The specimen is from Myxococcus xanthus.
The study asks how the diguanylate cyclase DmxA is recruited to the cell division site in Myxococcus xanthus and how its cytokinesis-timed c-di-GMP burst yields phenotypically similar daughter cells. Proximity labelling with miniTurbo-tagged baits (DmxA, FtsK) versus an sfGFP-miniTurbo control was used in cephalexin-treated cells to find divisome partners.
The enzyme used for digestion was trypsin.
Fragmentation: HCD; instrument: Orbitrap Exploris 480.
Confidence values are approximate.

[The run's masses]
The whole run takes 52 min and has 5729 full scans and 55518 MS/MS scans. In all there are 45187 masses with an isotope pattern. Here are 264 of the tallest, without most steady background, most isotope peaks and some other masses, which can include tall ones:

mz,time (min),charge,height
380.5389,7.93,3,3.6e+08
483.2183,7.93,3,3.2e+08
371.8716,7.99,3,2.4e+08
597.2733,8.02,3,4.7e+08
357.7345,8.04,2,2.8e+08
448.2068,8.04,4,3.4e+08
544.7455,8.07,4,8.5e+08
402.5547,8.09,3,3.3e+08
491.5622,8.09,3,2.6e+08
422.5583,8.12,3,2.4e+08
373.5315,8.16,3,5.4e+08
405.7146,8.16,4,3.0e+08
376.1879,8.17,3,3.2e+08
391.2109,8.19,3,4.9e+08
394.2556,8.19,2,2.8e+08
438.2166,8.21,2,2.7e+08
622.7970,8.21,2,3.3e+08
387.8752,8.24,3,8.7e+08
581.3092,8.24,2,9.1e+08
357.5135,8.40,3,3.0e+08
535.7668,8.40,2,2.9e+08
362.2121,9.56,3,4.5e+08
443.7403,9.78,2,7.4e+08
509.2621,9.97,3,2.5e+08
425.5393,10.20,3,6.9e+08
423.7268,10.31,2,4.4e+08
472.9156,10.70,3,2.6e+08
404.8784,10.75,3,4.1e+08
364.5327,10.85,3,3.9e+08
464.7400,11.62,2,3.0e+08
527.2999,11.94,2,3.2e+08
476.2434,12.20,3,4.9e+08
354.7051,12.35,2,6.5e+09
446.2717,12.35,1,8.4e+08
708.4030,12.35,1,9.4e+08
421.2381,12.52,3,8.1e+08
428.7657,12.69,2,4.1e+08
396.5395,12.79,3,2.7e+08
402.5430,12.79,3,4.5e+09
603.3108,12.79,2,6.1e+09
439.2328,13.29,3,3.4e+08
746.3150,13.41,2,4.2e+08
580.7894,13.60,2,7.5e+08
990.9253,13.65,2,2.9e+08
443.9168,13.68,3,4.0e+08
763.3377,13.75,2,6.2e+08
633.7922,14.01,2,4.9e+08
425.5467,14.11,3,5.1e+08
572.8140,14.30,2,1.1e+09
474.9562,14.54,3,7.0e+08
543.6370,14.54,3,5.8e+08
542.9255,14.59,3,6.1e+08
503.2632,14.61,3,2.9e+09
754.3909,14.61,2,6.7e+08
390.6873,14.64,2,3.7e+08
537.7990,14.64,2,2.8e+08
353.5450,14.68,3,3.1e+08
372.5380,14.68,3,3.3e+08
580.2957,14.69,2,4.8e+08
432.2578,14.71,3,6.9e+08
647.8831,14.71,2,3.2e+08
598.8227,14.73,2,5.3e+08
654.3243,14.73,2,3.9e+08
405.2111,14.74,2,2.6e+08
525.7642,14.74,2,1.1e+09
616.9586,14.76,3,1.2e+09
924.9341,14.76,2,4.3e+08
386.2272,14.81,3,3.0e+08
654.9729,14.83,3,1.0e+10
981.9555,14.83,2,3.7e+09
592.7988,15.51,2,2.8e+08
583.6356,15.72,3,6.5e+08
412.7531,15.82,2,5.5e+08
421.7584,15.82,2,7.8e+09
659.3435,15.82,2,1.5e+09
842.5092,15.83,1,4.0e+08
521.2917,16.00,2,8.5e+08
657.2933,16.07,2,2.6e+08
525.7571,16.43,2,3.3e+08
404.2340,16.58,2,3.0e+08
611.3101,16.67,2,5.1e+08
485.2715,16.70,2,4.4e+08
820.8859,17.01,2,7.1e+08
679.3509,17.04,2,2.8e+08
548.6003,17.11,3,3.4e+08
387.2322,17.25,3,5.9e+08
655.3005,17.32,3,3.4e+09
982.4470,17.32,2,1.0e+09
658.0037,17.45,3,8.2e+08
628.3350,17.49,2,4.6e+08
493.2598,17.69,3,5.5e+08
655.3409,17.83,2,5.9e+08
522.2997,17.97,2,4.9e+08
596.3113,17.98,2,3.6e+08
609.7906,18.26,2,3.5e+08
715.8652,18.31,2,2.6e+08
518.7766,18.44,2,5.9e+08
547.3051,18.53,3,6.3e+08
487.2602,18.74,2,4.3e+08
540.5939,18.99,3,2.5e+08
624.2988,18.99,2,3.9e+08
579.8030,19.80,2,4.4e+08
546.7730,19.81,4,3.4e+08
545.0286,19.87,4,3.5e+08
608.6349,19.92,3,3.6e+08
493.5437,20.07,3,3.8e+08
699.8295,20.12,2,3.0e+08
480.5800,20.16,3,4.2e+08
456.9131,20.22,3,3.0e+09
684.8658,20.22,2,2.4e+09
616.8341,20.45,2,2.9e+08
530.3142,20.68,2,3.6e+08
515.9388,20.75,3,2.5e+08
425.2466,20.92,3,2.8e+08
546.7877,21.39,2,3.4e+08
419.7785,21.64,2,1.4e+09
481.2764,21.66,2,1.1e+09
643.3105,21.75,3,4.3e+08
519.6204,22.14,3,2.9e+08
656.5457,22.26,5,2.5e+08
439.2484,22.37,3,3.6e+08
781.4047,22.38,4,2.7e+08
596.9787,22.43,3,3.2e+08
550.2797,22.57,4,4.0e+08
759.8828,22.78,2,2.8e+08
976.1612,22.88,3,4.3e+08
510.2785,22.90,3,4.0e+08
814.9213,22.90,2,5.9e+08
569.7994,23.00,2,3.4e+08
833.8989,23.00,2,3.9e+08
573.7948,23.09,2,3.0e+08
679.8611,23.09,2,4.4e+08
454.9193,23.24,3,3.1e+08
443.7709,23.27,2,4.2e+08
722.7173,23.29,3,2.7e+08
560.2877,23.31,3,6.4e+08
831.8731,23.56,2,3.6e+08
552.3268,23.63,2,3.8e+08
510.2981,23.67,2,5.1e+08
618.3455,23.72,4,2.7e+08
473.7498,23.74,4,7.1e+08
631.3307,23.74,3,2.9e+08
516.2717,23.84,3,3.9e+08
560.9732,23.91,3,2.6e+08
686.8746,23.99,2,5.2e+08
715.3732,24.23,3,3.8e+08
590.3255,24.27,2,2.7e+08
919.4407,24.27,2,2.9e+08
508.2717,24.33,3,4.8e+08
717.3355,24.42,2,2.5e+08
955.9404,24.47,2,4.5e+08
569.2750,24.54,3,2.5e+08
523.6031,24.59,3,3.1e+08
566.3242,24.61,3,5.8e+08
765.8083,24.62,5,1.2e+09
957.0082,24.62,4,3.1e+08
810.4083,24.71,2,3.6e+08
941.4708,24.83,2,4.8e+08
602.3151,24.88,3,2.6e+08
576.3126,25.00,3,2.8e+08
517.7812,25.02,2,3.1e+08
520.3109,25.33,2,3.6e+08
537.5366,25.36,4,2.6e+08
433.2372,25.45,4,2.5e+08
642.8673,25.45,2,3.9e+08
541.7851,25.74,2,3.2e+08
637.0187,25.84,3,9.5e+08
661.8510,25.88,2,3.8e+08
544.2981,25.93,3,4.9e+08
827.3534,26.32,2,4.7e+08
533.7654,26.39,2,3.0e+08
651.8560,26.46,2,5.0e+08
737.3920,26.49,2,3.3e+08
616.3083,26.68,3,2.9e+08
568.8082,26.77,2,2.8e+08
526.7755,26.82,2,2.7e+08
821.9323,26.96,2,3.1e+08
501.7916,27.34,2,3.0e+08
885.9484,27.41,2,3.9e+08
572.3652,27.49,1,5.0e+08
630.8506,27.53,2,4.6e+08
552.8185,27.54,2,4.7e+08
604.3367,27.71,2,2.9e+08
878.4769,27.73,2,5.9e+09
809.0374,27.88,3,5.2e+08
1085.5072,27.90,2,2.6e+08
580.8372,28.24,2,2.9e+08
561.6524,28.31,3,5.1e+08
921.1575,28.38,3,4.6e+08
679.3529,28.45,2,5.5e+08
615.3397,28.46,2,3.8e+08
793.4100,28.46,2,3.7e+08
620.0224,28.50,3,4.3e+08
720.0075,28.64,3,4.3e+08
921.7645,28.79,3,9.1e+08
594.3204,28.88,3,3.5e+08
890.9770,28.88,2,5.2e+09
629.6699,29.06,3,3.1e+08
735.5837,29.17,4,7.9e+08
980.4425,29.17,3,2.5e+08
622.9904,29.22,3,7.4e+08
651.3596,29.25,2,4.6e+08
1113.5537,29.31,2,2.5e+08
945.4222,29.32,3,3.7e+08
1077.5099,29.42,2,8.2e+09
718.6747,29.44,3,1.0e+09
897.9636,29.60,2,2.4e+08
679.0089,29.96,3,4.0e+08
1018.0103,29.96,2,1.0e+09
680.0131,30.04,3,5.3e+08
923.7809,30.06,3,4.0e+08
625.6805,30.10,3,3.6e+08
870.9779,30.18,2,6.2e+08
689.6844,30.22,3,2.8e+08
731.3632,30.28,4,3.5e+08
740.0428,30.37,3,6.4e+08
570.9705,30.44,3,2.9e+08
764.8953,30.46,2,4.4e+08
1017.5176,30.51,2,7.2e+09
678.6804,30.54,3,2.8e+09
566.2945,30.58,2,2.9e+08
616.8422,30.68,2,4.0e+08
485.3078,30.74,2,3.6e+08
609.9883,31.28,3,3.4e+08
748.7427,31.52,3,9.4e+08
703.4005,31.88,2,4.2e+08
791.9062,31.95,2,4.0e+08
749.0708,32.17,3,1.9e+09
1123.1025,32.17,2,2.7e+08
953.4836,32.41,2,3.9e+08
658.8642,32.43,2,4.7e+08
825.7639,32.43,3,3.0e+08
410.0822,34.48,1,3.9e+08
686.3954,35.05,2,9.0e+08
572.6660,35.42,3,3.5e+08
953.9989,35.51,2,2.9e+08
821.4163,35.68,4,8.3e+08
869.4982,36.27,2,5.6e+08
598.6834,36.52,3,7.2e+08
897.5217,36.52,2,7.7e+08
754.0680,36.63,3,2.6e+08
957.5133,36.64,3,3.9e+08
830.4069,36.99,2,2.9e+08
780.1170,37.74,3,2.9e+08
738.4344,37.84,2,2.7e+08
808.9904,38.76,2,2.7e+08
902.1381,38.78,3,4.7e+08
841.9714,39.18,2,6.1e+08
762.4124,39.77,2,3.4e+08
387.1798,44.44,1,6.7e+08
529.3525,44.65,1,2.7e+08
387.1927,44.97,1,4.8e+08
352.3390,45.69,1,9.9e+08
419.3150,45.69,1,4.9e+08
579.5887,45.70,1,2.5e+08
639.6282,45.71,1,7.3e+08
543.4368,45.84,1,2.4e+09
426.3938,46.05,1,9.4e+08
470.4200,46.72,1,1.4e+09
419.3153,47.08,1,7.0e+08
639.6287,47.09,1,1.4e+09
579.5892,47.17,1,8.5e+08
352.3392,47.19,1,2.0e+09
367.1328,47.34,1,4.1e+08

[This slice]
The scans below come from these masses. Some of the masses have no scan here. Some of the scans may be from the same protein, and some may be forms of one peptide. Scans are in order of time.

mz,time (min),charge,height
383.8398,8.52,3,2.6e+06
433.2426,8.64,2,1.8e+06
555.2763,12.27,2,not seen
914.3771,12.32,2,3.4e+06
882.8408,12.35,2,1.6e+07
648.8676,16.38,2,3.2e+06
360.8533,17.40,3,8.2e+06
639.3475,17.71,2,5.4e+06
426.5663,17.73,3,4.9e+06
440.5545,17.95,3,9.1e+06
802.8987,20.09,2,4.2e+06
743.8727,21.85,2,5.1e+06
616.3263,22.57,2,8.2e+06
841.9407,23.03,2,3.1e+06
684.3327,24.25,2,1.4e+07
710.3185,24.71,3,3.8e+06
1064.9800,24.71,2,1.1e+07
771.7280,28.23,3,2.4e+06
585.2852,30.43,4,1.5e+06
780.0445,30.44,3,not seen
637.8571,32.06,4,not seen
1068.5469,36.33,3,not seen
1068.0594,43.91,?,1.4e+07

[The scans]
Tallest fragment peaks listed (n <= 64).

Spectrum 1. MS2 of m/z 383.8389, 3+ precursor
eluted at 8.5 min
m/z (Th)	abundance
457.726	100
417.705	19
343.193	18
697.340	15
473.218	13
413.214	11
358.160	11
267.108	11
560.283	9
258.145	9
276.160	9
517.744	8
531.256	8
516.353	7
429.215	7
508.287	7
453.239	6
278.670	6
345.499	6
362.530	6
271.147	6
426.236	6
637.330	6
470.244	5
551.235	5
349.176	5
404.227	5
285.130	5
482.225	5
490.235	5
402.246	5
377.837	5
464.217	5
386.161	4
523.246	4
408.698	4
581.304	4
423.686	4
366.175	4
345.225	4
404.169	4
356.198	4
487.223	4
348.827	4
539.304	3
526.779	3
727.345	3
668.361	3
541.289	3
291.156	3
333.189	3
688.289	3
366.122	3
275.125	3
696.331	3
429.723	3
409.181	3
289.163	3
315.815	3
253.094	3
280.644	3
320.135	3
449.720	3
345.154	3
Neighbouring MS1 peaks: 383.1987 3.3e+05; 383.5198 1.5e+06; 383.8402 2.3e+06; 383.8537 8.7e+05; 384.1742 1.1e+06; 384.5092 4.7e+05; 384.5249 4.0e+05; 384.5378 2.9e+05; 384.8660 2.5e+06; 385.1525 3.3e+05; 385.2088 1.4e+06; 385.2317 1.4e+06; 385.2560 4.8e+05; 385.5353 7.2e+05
Fragment ions: 276.160 = y2 +EK | 413.214 = y3 +H | 560.283 = y4 +F | 280.644 = y4++ | 697.340 = y5 +H | 349.176 = y5++ | 417.705 = y6++ +H | 482.225 = y7++ +E | 517.744 = y8++ +A | 345.499 = y8+++ | 258.145 = y2-H2O | 408.698 = y6-H2O++ | 473.218 = y7-H2O++ | 377.837 = precursor-H2O+++ | 404.169 = EHH internal | 551.235 = EHHF internal
Possible identities:
#1 DAEHHFHEK - 99%
Protein: Glutamine synthetase (glnA, Q1DDV0)

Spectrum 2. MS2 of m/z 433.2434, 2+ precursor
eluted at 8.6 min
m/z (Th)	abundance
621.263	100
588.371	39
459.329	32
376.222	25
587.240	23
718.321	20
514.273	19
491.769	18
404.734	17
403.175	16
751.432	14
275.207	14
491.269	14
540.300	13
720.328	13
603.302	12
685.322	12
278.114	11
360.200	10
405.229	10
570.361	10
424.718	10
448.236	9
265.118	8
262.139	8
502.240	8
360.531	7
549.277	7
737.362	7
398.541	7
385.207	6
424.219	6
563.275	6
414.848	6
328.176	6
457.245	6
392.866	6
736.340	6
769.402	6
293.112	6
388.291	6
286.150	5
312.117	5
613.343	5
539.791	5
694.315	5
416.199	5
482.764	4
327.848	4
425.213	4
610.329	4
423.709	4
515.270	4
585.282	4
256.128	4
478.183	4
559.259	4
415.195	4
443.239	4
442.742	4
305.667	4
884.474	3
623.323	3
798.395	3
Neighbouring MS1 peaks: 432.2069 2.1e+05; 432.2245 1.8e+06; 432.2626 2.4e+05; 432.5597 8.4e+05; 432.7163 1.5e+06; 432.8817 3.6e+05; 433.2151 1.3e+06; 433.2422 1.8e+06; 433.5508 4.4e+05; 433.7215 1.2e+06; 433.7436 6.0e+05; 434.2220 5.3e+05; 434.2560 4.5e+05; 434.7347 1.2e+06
Fragment ions: 275.207 = y2 +KK | 388.291 = y3 +L | 459.329 = y4 +A | 588.371 = y5 +E | 751.432 = y6 +Y | 376.222 = y6++ | 404.734 = y7++ +G | 278.114 = b3 +GGY | 570.361 = y5-H2O
Possible identities:
#1 GGYEALKK - 99%
Protein: NADH-quinone oxidoreductase subunit F (MXAN_1085, Q1DDC8)

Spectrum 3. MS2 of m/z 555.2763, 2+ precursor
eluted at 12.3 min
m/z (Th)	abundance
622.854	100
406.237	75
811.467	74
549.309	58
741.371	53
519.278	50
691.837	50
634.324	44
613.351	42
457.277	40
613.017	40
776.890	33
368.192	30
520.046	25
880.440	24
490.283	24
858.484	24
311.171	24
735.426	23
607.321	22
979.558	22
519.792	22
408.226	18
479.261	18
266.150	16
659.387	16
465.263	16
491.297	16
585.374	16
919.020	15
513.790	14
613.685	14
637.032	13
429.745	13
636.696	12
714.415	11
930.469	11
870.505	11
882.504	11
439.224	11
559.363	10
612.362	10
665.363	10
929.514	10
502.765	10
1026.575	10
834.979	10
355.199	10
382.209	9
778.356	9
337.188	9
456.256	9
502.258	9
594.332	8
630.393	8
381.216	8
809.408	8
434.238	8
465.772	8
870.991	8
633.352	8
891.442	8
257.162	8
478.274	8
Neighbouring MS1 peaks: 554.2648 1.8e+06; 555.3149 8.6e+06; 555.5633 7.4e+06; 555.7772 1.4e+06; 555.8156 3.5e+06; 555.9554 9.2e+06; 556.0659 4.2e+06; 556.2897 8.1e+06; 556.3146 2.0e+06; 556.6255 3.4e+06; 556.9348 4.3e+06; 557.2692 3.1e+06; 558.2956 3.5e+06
Fragment ions: 381.216 = y3 +AYK | 809.408 = y7 | 880.440 = y8 +A
Possible identities:
#1 TQAAIDEAYK - 90%
Protein: NADH-quinone oxidoreductase subunit F (MXAN_1085, Q1DDC8)

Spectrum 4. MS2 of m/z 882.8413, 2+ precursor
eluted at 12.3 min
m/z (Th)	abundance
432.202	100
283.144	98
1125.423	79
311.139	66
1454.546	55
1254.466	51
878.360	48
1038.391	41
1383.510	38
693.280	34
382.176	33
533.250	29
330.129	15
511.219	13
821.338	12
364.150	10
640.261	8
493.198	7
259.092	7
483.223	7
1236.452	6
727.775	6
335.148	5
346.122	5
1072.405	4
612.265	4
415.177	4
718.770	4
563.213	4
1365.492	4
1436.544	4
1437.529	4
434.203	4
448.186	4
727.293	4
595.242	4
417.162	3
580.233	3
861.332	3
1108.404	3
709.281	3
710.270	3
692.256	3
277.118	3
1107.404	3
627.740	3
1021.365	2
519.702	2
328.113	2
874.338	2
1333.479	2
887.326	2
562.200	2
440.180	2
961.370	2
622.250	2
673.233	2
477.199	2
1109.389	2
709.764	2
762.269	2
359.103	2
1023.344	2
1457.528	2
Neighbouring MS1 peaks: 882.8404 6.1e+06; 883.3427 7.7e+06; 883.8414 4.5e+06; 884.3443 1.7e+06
Fragment ions: 335.148 = y2 +C(cam)R | 432.202 = y3 +P | 533.250 = y4 +T | 693.280 = y5 +C(cam) | 821.338 = y6 +Q | 878.360 = y7 +G | 1038.391 = y8 +C(cam) | 519.702 = y8++ | 1125.423 = y9 +S | 563.213 = y9++ | 1254.466 = y10 +E | 627.740 = y10++ | 1383.510 = y11 +E | 692.256 = y11++ | 1454.546 = y12 +A | 727.775 = y12++ | 311.139 = b2 +FY | 382.176 = b3 +A | 511.219 = b4 +E | 640.261 = b5 +E | 727.293 = b6 +S | 887.326 = b7 +C(cam) | 1072.405 = b9 +GQ | 1333.479 = b11 +C(cam)T | 415.177 = y3-NH3 | 861.332 = y7-NH3 | 1021.365 = y8-NH3 | 1107.404 = y9-H2O | 1108.404 = y9-NH3 | 1236.452 = y10-H2O | 1365.492 = y11-H2O | 1436.544 = y12-H2O | 1437.529 = y12-NH3 | 718.770 = y12-H2O++ | 622.250 = b5-H2O | 709.281 = b6-H2O | 283.144 = a2 | 483.223 = a4 | 612.265 = a5 | 259.092 = EE internal | 328.113 = EES-H2O internal | 330.129 = AEE internal | 346.122 = EES internal | 364.150 = YAE internal | 417.162 = AEES internal
Possible identities:
#1 FYAEESC(cam)GQC(cam)TPC(cam)R - 99%
Protein: NADH-quinone oxidoreductase subunit F (MXAN_1085, Q1DDC8)

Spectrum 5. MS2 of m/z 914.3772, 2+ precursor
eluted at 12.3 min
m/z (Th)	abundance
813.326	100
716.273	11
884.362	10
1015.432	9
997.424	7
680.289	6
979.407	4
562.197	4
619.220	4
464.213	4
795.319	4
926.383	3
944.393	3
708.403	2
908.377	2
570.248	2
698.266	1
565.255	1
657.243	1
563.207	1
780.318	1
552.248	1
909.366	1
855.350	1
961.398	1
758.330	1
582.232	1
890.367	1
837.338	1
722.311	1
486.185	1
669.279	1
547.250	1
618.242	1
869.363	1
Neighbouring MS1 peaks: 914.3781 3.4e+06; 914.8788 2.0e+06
Fragment ions: 562.197 = y5 | 619.220 = y6 +G | 716.273 = y7 +P | 813.326 = y8 +P | 884.362 = y9 +A | 618.242 = b6 | 944.393 = b10 | 1015.432 = b11 +A | 698.266 = y7-H2O | 795.319 = y8-H2O | 486.185 = b5-NH3 | 657.243 = b7-H2O | 855.350 = b9-H2O | 926.383 = b10-H2O | 997.424 = b11-H2O | 464.213 = PPGPD internal
Possible identities:
#1 EQSTGDGPTAAPPGPDTDD - 90%
Protein: Sigma-54 dependent DNA-binding response regulator (MXAN_2516, Q1D9D8)

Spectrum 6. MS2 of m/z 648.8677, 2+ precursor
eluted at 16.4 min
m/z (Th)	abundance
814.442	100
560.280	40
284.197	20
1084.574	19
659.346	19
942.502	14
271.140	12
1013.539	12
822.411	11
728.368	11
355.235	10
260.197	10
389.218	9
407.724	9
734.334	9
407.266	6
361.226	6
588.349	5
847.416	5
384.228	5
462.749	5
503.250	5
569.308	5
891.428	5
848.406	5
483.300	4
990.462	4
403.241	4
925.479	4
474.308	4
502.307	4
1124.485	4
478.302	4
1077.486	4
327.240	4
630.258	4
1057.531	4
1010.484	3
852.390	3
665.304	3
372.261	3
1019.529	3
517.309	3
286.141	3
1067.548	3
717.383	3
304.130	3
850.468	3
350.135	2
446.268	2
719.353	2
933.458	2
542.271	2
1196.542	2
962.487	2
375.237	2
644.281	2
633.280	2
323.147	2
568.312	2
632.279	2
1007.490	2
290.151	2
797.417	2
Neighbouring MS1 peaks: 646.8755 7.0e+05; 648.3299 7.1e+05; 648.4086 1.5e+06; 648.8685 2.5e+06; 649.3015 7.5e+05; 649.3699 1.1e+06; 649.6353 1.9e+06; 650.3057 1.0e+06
Fragment ions: 375.237 = y3 +SLR | 446.268 = y4 +A | 517.309 = y5 +A | 588.349 = y6 +A | 717.383 = y7 +E | 814.442 = y8 +P | 407.724 = y8++ | 942.502 = y9 +Q | 1013.539 = y10 +A | 1084.574 = y11 +A | 284.197 = b3 +LVA | 355.235 = b4 +A | 797.417 = y8-NH3 | 925.479 = y9-NH3 | 462.749 = y9-H2O++ | 1067.548 = y11-NH3 | 327.240 = a4 | 271.140 = AAQ internal
Possible identities:
#1 LVAAQPEAAASLR - 99%
Protein: Kinesin-related protein (Q84F96)

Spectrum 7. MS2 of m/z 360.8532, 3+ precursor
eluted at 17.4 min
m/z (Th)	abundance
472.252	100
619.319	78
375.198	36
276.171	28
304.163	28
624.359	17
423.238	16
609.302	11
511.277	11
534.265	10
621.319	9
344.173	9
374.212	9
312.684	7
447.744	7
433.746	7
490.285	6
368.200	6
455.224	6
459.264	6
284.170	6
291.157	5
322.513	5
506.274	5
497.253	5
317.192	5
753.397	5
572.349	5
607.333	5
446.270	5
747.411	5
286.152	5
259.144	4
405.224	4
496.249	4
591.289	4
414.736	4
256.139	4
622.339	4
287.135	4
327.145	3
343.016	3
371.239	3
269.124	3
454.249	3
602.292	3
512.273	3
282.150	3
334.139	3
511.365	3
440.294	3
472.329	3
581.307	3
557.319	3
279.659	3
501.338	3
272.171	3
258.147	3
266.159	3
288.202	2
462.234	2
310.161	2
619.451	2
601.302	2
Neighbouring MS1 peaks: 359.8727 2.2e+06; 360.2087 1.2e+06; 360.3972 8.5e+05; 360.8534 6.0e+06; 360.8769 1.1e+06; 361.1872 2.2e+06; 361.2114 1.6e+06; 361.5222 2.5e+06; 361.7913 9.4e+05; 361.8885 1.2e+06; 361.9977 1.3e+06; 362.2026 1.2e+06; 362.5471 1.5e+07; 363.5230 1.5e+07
Fragment ions: 304.163 = y2 +ER | 375.198 = y3 +A | 472.252 = y4 +P | 619.319 = y5 +F | 310.161 = y5++ | 747.411 = y6 +K | 374.212 = y6++ | 447.744 = y7++ +F | 334.139 = b3 +GEF | 462.234 = b4 +K | 609.302 = b5 +F | 286.152 = y2-H2O | 287.135 = y2-NH3 | 455.224 = y4-NH3 | 602.292 = y5-NH3 | 591.289 = b5-H2O | 581.307 = a5 | 276.171 = FK internal | 423.238 = FKF internal
Possible identities:
#1 GEFKFPAER - 99%
Protein: NADH-quinone oxidoreductase subunit F (MXAN_1085, Q1DDC8)

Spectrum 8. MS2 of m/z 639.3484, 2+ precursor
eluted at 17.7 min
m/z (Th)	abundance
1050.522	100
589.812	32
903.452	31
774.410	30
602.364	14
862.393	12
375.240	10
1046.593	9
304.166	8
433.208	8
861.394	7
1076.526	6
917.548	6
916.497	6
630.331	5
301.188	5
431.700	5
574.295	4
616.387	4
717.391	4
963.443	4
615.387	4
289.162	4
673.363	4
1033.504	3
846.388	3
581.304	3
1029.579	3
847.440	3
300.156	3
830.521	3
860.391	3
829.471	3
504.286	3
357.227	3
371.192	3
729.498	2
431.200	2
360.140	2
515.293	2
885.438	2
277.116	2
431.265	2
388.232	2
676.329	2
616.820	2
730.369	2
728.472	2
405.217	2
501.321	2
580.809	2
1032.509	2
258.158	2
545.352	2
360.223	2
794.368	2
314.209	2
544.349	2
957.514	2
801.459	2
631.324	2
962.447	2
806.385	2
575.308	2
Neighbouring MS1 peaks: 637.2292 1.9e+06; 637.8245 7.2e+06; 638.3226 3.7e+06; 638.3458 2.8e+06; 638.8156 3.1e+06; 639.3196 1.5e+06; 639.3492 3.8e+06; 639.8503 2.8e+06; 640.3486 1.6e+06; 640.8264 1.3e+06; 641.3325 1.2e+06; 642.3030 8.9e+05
Fragment ions: 574.295 = y5 | 673.363 = y6 +V | 801.459 = y7 +K | 916.497 = y8 +D | 1029.579 = y9 +I | 515.293 = y9++ | 957.514 = b9-H2O | 630.331 = precursor-H2O++
Possible identities:
#1 TFIDKVAEAQR - 90%
Protein: Glutamine synthetase (glnA, Q1DDV0)

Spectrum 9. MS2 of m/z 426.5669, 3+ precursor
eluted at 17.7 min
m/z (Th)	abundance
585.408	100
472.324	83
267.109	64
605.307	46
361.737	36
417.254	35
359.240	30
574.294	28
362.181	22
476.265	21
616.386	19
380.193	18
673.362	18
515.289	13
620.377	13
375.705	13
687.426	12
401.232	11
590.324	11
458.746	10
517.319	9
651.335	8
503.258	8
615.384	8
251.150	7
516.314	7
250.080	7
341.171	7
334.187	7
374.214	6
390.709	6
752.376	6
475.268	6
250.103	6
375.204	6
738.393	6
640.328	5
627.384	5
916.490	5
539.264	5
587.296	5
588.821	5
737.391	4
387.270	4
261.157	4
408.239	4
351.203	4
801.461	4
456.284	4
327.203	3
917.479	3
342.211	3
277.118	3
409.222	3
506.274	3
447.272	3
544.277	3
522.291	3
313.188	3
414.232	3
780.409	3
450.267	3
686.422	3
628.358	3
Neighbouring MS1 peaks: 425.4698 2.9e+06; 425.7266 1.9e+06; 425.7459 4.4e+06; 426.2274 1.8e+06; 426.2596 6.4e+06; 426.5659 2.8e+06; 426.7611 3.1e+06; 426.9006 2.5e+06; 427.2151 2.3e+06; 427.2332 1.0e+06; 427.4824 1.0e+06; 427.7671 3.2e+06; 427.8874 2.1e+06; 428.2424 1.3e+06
The same neutral mass as scan 8, in a different charge state and at about the same time. Shared peaks include scan 8's y5, y6, y7, y8 and y9++.
Fragment ions: 374.214 = y3 +AQR | 503.258 = y4 +E | 574.294 = y5 +A | 673.362 = y6 +V | 801.461 = y7 +K | 401.232 = y7++ | 916.490 = y8 +D | 458.746 = y8++ | 515.289 = y9++ +I | 588.821 = y10++ +F
Possible identities:
#1 TFIDKVAEAQR - 90%
Protein: Glutamine synthetase (glnA, Q1DDV0)
Another precursor seems to contribute: EHILLAR/2 at m/z 426.26, with 267.109 = b2 | 359.240 = y3 | 380.193 = b3 | 472.324 = y4 | 585.408 = y5

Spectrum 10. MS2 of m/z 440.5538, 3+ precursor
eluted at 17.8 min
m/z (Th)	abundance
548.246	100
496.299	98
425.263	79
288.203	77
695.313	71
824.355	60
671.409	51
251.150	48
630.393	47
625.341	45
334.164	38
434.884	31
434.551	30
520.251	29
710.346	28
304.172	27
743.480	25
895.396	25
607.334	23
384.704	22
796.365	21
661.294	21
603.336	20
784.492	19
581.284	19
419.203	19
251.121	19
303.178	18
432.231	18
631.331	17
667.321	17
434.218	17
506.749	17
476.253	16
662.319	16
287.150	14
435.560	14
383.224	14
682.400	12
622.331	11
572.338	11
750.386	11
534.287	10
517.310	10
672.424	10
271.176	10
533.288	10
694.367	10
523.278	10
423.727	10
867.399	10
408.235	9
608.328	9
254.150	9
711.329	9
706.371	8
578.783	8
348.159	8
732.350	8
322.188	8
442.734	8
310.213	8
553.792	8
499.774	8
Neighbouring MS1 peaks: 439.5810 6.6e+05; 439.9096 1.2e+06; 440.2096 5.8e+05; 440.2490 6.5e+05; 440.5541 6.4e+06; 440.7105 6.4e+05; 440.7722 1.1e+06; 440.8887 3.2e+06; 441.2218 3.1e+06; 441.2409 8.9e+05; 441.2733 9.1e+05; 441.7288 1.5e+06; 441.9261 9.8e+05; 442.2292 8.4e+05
Fragment ions: 288.203 = y2 +IR | 425.263 = y3 +H | 496.299 = y4 +A | 625.341 = y5 +E | 419.203 = b3 +FRD | 548.246 = b4 +E | 695.313 = b5 +F | 348.159 = b5++ | 824.355 = b6 +E | 895.396 = b7 +A | 271.176 = y2-NH3 | 408.235 = y3-NH3 | 607.334 = y5-H2O | 287.150 = b2-NH3 | 520.251 = a4 | 667.321 = a5 | 796.365 = a6 | 867.399 = a7 | 434.551 = precursor-H2O+++ | 434.884 = precursor-NH3+++ | 251.150 = HI internal | 322.188 = AHI internal
Possible identities:
#1 FRDEFEAHIR - 99%
Protein: NADH-quinone oxidoreductase subunit F (MXAN_1085, Q1DDC8)

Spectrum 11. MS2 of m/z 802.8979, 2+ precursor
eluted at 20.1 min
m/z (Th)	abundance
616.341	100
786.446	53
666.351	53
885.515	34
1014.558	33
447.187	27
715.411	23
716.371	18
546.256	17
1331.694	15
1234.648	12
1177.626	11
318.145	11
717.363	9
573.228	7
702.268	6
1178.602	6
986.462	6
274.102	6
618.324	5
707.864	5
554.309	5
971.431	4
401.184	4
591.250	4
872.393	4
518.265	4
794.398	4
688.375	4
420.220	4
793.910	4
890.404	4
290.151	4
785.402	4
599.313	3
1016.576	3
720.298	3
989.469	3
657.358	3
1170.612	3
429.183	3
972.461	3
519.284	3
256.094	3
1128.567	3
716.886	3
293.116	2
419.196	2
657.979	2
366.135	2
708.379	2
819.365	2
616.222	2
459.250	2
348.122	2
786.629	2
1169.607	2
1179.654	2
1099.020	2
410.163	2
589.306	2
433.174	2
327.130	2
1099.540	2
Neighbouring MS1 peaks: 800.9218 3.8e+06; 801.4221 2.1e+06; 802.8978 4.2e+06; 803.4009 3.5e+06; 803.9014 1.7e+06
Fragment ions: 420.220 = y4 | 519.284 = y5 +V | 616.341 = y6 +P | 715.411 = y7 +V | 786.446 = y8 +A | 885.515 = y9 +V | 1014.558 = y10 +E | 1177.626 = y11 +Y | 589.306 = y11++ | 1234.648 = y12 +G | 1331.694 = y13 +P | 666.351 = y13++ | 716.886 = y14++ +T | 274.102 = b3 +DGT | 591.250 = b6 +PGY | 720.298 = b7 +E | 819.365 = b8 +V | 890.404 = b9 +A | 989.469 = b10 +V | 599.313 = y6-NH3 | 657.358 = y13-H2O++ | 707.864 = y14-H2O++ | 256.094 = b3-H2O | 410.163 = b5-H2O | 573.228 = b6-H2O | 702.268 = b7-H2O | 872.393 = b9-H2O | 971.431 = b10-H2O | 794.398 = precursor-NH3++ | 293.116 = YE internal | 318.145 = PGY internal | 419.196 = TPGY internal | 447.187 = PGYE internal | 546.256 = PGYEV internal
Possible identities:
#1 DGTPGYEVAVPVTSGR - 99%
Protein: Kinesin-related protein (Q84F96)

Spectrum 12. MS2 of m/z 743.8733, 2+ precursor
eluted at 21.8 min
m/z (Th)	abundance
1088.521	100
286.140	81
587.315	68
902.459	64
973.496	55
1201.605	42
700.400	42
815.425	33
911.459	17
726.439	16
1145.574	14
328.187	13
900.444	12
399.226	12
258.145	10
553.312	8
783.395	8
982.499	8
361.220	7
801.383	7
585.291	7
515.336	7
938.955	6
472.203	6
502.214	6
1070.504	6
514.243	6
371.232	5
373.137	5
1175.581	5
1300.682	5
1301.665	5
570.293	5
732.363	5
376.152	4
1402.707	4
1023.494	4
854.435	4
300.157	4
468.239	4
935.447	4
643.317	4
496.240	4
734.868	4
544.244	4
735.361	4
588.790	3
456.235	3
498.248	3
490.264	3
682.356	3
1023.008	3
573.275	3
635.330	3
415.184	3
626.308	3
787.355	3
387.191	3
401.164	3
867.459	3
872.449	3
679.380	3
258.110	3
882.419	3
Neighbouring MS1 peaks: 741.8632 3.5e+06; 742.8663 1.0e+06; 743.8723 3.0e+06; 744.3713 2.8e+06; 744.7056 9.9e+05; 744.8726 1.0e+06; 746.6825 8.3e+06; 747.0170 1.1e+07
Fragment ions: 361.220 = y3 +SVR | 490.264 = y4 +E | 587.315 = y5 +P | 700.400 = y6 +L | 815.425 = y7 +D | 902.459 = y8 +S | 973.496 = y9 +A | 1088.521 = y10 +D | 1201.605 = y11 +L | 1300.682 = y12 +V | 286.140 = b3 +GEV | 399.226 = b4 +L | 585.291 = b6 +DA | 787.355 = b8 +SD | 570.293 = y5-NH3 | 1070.504 = y10-H2O | 496.240 = b5-H2O | 882.419 = b9-H2O | 258.145 = a3 | 371.232 = a4 | 734.868 = precursor-H2O++ | 735.361 = precursor-NH3++ | 300.157 = LDA internal | 328.187 = VLD internal | 387.191 = LDAS internal
Possible identities:
#1 GEVLDASDLPESVR - 99%
Protein: Sigma-54 dependent DNA-binding response regulator (MXAN_2516, Q1D9D8)

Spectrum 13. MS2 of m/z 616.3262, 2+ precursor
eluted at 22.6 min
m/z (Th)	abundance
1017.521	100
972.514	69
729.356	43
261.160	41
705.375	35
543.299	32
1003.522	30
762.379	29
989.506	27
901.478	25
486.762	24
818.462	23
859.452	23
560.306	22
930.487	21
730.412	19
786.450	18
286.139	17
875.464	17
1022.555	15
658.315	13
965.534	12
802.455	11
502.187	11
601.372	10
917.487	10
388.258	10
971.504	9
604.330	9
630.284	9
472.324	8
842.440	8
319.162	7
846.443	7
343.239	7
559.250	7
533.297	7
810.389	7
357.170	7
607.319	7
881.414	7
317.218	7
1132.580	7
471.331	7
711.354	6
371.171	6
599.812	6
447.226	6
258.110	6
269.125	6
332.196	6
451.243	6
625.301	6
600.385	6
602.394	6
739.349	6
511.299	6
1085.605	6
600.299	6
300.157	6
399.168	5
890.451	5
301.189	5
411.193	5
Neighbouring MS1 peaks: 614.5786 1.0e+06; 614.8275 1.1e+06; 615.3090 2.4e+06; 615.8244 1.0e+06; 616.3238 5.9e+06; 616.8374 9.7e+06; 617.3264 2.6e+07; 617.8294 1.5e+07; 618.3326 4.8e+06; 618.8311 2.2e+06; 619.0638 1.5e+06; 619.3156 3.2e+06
Fragment ions: 317.218 = y3 +LGK | 388.258 = y4 +A | 762.379 = y8 | 875.464 = y9 +L | 1003.522 = y11 +GA | 286.139 = b3 +VEG | 607.319 = precursor-H2O++
Possible identities:
#1 VEGALGDMAALGK - 90%
Protein: Kinesin-related protein (Q84F96)

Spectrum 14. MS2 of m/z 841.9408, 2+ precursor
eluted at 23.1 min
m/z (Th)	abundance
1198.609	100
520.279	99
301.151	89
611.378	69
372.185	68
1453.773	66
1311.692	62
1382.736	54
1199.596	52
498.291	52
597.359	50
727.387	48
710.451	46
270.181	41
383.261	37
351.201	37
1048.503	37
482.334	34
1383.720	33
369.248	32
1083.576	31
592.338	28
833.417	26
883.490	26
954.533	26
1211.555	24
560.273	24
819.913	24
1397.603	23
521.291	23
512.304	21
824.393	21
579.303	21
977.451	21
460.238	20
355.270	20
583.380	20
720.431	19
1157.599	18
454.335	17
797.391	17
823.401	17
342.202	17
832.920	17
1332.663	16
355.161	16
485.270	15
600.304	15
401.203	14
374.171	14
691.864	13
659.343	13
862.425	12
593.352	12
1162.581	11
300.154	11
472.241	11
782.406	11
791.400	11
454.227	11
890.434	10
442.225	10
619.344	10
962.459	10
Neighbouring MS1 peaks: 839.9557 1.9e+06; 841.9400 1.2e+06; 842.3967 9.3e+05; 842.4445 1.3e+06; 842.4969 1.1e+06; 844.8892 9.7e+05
Relative to scan 3, this peptide measures about 573.33 Da heavier. Shifted by that mass: that scan's y3 to 954.533 (y9 here), y7 to 1382.736 (y13 here), y8 to 1453.773 (y14 here).
Fragment ions: 351.201 = y3 +FGK | 592.338 = y6 +AGI | 720.431 = y7 +K | 883.490 = y8 +Y | 954.533 = y9 +A | 1083.576 = y10 +E | 1198.609 = y11 +D | 1311.692 = y12 +I | 1382.736 = y13 +A | 691.864 = y13++ | 1453.773 = y14 +A | 727.387 = y14++ | 301.151 = b3 +TQA | 372.185 = b4 +A | 485.270 = b5 +I | 600.304 = b6 +D | 1162.581 = b11 | 1332.663 = b13 +GI | 782.406 = y15-H2O++ | 355.161 = b4-NH3 | 832.920 = precursor-H2O++ | 833.417 = precursor-NH3++ | 300.154 = AID internal
Possible identities:
#1 TQAAIDEAYKAGIFGK - 99%
Protein: NADH-quinone oxidoreductase subunit F (MXAN_1085, Q1DDC8)

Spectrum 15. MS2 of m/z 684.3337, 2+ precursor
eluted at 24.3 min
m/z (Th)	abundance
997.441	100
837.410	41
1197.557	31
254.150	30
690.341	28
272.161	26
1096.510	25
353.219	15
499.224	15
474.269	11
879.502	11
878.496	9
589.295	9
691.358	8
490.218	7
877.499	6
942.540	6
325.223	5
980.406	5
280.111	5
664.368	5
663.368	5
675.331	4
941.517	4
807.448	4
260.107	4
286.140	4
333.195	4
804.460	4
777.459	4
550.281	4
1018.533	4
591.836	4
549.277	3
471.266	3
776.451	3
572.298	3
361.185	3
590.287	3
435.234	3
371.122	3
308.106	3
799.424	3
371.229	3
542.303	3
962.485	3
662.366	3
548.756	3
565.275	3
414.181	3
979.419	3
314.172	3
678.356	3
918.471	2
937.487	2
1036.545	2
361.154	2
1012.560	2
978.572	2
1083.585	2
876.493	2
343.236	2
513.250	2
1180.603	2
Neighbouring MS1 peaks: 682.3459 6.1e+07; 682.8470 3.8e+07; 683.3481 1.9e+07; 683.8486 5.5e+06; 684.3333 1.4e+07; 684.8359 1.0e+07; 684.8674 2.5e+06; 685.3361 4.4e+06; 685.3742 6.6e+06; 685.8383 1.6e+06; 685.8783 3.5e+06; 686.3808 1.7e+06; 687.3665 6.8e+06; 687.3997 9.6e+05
Fragment ions: 361.185 = y3 +EGR | 474.269 = y4 +L | 589.295 = y5 +D | 690.341 = y6 +T | 837.410 = y7 +F | 997.441 = y8 +C(cam) | 499.224 = y8++ | 1096.510 = y9 +V | 548.756 = y9++ | 1197.557 = y10 +T | 272.161 = b3 +AVT | 371.229 = b4 +V | 980.406 = y8-NH3 | 490.218 = y8-H2O++ | 254.150 = b3-H2O | 353.219 = b4-H2O | 513.250 = b5-H2O | 343.236 = a4 | 675.331 = precursor-H2O++ | 260.107 = VC(cam) internal | 280.111 = C(cam)F-CO internal | 308.106 = C(cam)F internal | 361.154 = TVC(cam) internal
Possible identities:
#1 AVTVC(cam)FTDLEGR - 99%
Protein: Glutamine synthetase (glnA, Q1DDV0)
Another precursor seems to contribute: ADVAAHITGTVWK/2 at m/z 684.87, with 286.140 = b3 | 333.195 = y2 | 565.275 = b6 | 678.356 = b7 | 804.460 = y7 | 941.517 = y8 | 1012.560 = y9 | 1036.545 = b11

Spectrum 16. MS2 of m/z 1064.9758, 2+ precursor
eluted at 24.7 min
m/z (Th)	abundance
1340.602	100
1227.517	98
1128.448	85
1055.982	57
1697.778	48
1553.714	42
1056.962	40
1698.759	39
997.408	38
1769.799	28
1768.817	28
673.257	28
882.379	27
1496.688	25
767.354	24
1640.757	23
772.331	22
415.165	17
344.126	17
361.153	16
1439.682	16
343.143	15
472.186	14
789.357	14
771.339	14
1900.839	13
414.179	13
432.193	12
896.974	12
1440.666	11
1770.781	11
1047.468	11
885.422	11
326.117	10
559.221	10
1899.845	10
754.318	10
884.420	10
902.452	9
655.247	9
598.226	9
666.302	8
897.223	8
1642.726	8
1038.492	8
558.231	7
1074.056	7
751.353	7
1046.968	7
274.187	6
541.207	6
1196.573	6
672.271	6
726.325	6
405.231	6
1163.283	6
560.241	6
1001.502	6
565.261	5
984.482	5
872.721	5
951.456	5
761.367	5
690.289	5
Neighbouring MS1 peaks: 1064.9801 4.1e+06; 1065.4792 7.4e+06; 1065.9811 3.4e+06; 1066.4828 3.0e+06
Fragment ions: 274.187 = y2 +VR | 405.231 = y3 +M | 565.261 = y4 +C(cam) | 666.302 = y5 +T | 767.354 = y6 +T | 882.379 = y7 +D | 997.408 = y8 +D | 1128.448 = y9 +M | 1227.517 = y10 +V | 1340.602 = y11 +I | 1439.682 = y12 +V | 1496.688 = y13 +G | 1553.714 = y14 +G | 1640.757 = y15 +S | 1697.778 = y16 +G | 1768.817 = y17 +A | 1899.845 = y18 +M | 361.153 = b3 +QTM | 432.193 = b4 +A | 690.289 = b8 | 789.357 = b9 +V | 902.452 = b10 +I | 1001.502 = b11 +V | 343.143 = b3-H2O | 344.126 = b3-NH3 | 414.179 = b4-H2O | 415.165 = b4-NH3 | 472.186 = b5-NH3 | 558.231 = b6-H2O | 559.221 = b6-NH3 | 672.271 = b8-H2O | 673.257 = b8-NH3 | 771.339 = b9-H2O | 772.331 = b9-NH3 | 884.420 = b10-H2O | 885.422 = b10-NH3 | 984.482 = b11-NH3 | 761.367 = a9 | 1055.982 = precursor-H2O++ | 1900.839 = y18 M+1
Possible identities:
#1 QTMAGSGGVIVMDDTTC(cam)MVR - 99%
Protein: NADH-quinone oxidoreductase subunit F (MXAN_1085, Q1DDC8)

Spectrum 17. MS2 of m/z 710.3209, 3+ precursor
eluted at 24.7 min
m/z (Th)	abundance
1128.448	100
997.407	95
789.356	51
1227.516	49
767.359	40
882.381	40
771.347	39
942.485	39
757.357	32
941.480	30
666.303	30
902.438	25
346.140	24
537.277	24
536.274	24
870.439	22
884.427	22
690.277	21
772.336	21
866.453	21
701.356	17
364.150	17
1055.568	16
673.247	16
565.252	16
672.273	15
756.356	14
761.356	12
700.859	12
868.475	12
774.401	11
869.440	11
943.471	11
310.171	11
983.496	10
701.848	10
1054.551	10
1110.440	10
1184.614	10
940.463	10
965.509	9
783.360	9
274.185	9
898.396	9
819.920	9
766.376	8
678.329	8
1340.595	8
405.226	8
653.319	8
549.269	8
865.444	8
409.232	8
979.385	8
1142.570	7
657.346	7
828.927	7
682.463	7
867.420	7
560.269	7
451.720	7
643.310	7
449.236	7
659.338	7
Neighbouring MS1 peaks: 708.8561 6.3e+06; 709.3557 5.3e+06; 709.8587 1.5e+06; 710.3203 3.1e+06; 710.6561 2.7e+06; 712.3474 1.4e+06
Same neutral mass as scan 16, in a different charge state and at about the same time. Recurring here: that scan's y4, y5, y6, y7, y8, y9, y10 and y11.
Fragment ions: 274.185 = y2 +VR | 405.226 = y3 +M | 565.252 = y4 +C(cam) | 666.303 = y5 +T | 767.359 = y6 +T | 882.381 = y7 +D | 997.407 = y8 +D | 1128.448 = y9 +M | 1227.516 = y10 +V | 1340.595 = y11 +I | 690.277 = b8 | 789.356 = b9 +V | 902.438 = b10 +I | 979.385 = y8-H2O | 1110.440 = y9-H2O | 672.273 = b8-H2O | 771.347 = b9-H2O | 772.336 = b9-NH3 | 884.427 = b10-H2O | 983.496 = b11-H2O | 761.356 = a9 | 346.140 = VMD internal
Possible identities:
#1 QTMAGSGGVIVMDDTTC(cam)MVR - 99%
Protein: NADH-quinone oxidoreductase subunit F (MXAN_1085, Q1DDC8)
Another precursor seems to contribute: FSEIALGYPEYK/2 at m/z 708.86, with 364.150 = b3 | 536.274 = y4 | 756.356 = y6 | 869.440 = y7

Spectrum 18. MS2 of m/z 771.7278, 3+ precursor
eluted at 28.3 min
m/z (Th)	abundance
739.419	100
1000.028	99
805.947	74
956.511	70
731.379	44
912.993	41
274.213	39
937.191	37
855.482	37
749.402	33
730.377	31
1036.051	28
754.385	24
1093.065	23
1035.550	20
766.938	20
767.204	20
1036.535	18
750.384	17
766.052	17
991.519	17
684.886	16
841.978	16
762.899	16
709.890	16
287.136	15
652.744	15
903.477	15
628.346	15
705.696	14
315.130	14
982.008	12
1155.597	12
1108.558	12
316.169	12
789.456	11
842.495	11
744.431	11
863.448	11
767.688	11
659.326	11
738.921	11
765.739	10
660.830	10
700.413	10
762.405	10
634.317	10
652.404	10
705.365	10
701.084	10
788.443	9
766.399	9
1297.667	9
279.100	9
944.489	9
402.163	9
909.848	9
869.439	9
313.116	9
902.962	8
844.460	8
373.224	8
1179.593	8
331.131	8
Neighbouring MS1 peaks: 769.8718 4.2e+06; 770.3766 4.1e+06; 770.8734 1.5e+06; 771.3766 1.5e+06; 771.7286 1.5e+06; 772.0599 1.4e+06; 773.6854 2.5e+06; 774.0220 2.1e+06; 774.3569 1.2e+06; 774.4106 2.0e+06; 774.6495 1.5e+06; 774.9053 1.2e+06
Fragment ions: 628.346 = y11++ | 684.886 = y12++ +L | 749.402 = y13++ +E | 805.947 = y14++ +L | 855.482 = y15++ +V | 912.993 = y16++ +D | 956.511 = y17++ +S | 1000.028 = y18++ +S | 1035.550 = y19++ +A | 1093.065 = y20++ +D | 315.130 = b4 | 402.163 = b5 +S | 991.519 = y18-NH3++ | 287.136 = a4 | 766.052 = precursor-NH3+++ | 1036.051 = y19++ M+1
Possible identities:
#1 GADASSDVLELNALSEEARPLR - 90%
Protein: Kinesin-related protein (Q84F96)

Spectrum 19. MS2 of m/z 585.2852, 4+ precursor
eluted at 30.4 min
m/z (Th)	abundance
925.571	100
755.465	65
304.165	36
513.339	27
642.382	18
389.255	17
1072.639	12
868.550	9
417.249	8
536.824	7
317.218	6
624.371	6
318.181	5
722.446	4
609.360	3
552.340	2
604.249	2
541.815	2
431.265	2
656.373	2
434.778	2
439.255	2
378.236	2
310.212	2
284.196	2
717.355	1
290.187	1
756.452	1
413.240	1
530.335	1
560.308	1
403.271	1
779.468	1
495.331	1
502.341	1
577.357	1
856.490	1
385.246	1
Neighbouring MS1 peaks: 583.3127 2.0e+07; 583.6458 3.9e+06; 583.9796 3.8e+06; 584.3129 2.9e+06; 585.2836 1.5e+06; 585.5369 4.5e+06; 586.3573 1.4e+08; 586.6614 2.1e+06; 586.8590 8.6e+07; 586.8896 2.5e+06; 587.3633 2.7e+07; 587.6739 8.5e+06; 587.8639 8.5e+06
Fragment ions: 656.373 = y6 | 856.490 = y8 +SL | 717.355 = y13++ | 604.249 = b5
Possible identities:
#1 GHFDFISTGGYYHSLPGDVLR - 60%
#2 something unlisted - 40%
Protein: Glutamine synthetase (glnA, Q1DDV0), if the peptide is right

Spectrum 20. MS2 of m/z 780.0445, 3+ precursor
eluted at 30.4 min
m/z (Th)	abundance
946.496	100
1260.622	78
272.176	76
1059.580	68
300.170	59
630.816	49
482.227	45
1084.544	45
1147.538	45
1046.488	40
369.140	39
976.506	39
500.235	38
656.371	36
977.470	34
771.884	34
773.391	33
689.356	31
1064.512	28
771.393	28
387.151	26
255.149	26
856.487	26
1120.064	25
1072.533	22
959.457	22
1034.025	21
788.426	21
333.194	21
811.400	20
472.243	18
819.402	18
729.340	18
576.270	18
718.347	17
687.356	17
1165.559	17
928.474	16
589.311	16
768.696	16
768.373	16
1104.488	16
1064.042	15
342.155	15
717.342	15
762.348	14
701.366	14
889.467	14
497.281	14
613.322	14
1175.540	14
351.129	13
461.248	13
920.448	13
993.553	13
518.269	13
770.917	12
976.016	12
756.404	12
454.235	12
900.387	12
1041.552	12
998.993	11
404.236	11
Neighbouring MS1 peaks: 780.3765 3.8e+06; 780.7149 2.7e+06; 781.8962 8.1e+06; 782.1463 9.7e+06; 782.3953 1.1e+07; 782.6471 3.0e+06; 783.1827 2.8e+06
Fragment ions: 656.371 = y6 | 856.487 = y8 +SL | 993.553 = y9 +H | 497.281 = y9++ | 811.400 = y15++ | 998.993 = y18++ +DFI | 1072.533 = y19++ +F | 342.155 = b3 +GHF | 717.342 = b6 +DFI | 976.506 = y9-NH3
Possible identities:
#1 GHFDFISTGGYYHSLPGDVLR - 90%
Protein: Glutamine synthetase (glnA, Q1DDV0)

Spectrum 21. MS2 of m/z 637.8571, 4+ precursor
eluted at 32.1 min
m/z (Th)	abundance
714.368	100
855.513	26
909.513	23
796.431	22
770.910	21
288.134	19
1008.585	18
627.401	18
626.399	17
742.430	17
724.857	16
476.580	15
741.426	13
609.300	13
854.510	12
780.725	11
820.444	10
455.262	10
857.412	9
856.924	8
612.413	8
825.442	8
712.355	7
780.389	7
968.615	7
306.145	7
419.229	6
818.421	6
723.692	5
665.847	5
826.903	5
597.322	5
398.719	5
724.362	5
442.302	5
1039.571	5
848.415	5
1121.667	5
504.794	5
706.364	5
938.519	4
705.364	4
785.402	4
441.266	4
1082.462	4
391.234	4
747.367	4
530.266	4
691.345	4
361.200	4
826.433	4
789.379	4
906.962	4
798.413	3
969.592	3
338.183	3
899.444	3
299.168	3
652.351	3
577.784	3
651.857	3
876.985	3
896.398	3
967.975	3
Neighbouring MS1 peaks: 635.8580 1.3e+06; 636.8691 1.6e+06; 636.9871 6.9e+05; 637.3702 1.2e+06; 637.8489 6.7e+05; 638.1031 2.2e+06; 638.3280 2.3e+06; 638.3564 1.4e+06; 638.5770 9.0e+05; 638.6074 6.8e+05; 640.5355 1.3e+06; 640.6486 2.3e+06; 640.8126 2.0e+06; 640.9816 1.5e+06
Fragment ions: 530.266 = y8++ | 609.300 = y10++ +GT | 665.847 = y11++ +I | 714.368 = y12++ +P | 476.580 = y12+++ | 770.910 = y13++ +I | 820.444 = y14++ +V | 876.985 = y15++ +L | 796.431 = b9 | 398.719 = b9++ | 909.513 = b10 +L | 455.262 = b10++ | 1008.585 = b11 +V | 504.794 = b11++ | 1121.667 = b12 +I | 705.364 = y12-H2O++
Possible identities:
#1 KGPLGSAGQLVIPIGTPMEEIERR - 90%
Protein: Sigma-54 dependent DNA-binding response regulator (MXAN_2516, Q1D9D8)

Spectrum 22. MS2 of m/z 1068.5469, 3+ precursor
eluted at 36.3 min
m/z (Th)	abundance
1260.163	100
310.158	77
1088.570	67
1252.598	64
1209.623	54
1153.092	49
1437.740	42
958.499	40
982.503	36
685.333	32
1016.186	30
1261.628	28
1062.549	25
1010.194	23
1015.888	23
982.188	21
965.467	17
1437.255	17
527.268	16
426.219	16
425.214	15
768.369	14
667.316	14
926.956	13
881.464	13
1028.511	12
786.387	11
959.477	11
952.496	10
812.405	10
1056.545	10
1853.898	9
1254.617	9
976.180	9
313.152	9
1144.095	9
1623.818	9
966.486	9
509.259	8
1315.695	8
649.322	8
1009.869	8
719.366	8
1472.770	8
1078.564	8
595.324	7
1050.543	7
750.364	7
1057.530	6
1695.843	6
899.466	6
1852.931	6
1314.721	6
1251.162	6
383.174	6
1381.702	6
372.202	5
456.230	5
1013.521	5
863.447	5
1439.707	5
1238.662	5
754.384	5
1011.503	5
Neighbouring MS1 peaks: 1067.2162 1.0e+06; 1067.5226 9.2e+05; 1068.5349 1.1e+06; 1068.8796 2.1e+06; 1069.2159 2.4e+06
Fragment ions: 425.214 = y3 +SYR | 754.384 = y6 +TLD | 1252.598 = y10 | 1437.740 = y12 +GK | 719.366 = y12++ | 1623.818 = y13 +W | 812.405 = y13++ | 1852.931 = y16 +SAA | 926.956 = y16++ | 1088.570 = y19++ +PII | 1153.092 = y20++ +E | 1209.623 = y21++ +I | 1260.163 = y22++ +T | 1437.255 = y23++ +K(bio) | 1472.770 = y24++ +A | 685.333 = b5 | 786.387 = b6 +T | 899.466 = b7 +I | 1028.511 = b8 +E | 1238.662 = b10 +PI | 1144.095 = y20-H2O++ | 1251.162 = y22-H2O++ | 313.152 = b4-H2O | 667.316 = b5-H2O | 768.369 = b6-H2O | 881.464 = b7-H2O | 1011.503 = b8-NH3 | 1381.702 = b24-NH3++ | 1062.549 = precursor-H2O+++ | 372.202 = WGK internal | 426.219 = AK(bio) internal | 456.230 = K(bio)T internal | 509.259 = TAK(bio)-H2O internal | 527.268 = TAK(bio) internal
Possible identities:
#1 ASTAK(bio)TIEPIISAAWGKPQSWTLDSYR - 90%
Protein: NADH-quinone oxidoreductase subunit F (MXAN_1085, Q1DDC8)

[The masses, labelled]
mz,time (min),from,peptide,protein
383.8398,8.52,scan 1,DAEHHFHEK,glnA
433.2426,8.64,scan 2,GGYEALKK,NADH-quinone oxidoreductase subunit F (Q1DDC8)
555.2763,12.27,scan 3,TQAAIDEAYK,NADH-quinone oxidoreductase subunit F (Q1DDC8)
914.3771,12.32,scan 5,EQSTGDGPTAAPPGPDTDD,Sigma-54 dependent DNA-binding response regulator (Q1D9D8)
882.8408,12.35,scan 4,FYAEESC(cam)GQC(cam)TPC(cam)R,NADH-quinone oxidoreductase subunit F (Q1DDC8)
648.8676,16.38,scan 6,LVAAQPEAAASLR,Kinesin-related protein (Q84F96)
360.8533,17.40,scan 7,GEFKFPAER,NADH-quinone oxidoreductase subunit F (Q1DDC8)
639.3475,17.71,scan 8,TFIDKVAEAQR,glnA
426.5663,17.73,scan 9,TFIDKVAEAQR,glnA
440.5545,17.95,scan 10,FRDEFEAHIR,NADH-quinone oxidoreductase subunit F (Q1DDC8)
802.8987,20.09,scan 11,DGTPGYEVAVPVTSGR,Kinesin-related protein (Q84F96)
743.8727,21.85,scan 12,GEVLDASDLPESVR,Sigma-54 dependent DNA-binding response regulator (Q1D9D8)
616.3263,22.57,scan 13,VEGALGDMAALGK,Kinesin-related protein (Q84F96)
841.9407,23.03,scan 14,TQAAIDEAYKAGIFGK,NADH-quinone oxidoreductase subunit F (Q1DDC8)
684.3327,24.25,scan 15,AVTVC(cam)FTDLEGR,glnA
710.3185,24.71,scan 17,QTMAGSGGVIVMDDTTC(cam)MVR,NADH-quinone oxidoreductase subunit F (Q1DDC8)
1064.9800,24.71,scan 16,QTMAGSGGVIVMDDTTC(cam)MVR,NADH-quinone oxidoreductase subunit F (Q1DDC8)
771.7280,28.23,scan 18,GADASSDVLELNALSEEARPLR,Kinesin-related protein (Q84F96)
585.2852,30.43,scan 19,GHFDFISTGGYYHSLPGDVLR (uncertain),"glnA, if the peptide is right"
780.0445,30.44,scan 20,GHFDFISTGGYYHSLPGDVLR,glnA
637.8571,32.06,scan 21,KGPLGSAGQLVIPIGTPMEEIERR,Sigma-54 dependent DNA-binding response regulator (Q1D9D8)
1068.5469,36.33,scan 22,ASTAK(bio)TIEPIISAAWGKPQSWTLDSYR,NADH-quinone oxidoreductase subunit F (Q1DDC8)
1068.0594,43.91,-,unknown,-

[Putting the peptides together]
- Scans 1, 8, 9, 15 and 20: 4 peptides of Glutamine synthetase (glnA, Q1DDV0). These scans cover residues 53-64 and 174-214 of its 479 residues. Scan 19 may belong here too.
- Scans 2, 3, 4, 7, 10, 14, 16, 17 and 22: 8 peptides of NADH-quinone oxidoreductase subunit F (MXAN_1085, Q1DDC8). These scans cover residues 2-28, 31-38, 130-154, 316-335, 343-356 and 419-428 of its 446 residues.
- Scans 5, 12 and 21: 3 peptides of Sigma-54 dependent DNA-binding response regulator (MXAN_2516, Q1D9D8). These scans cover residues 379-416 and 450-468 of its 468 residues.
- Scans 6, 11, 13 and 18: 4 peptides of Kinesin-related protein (Q84F96). These scans cover residues 83-104, 232-244, 250-262 and 451-466 of its 753 residues.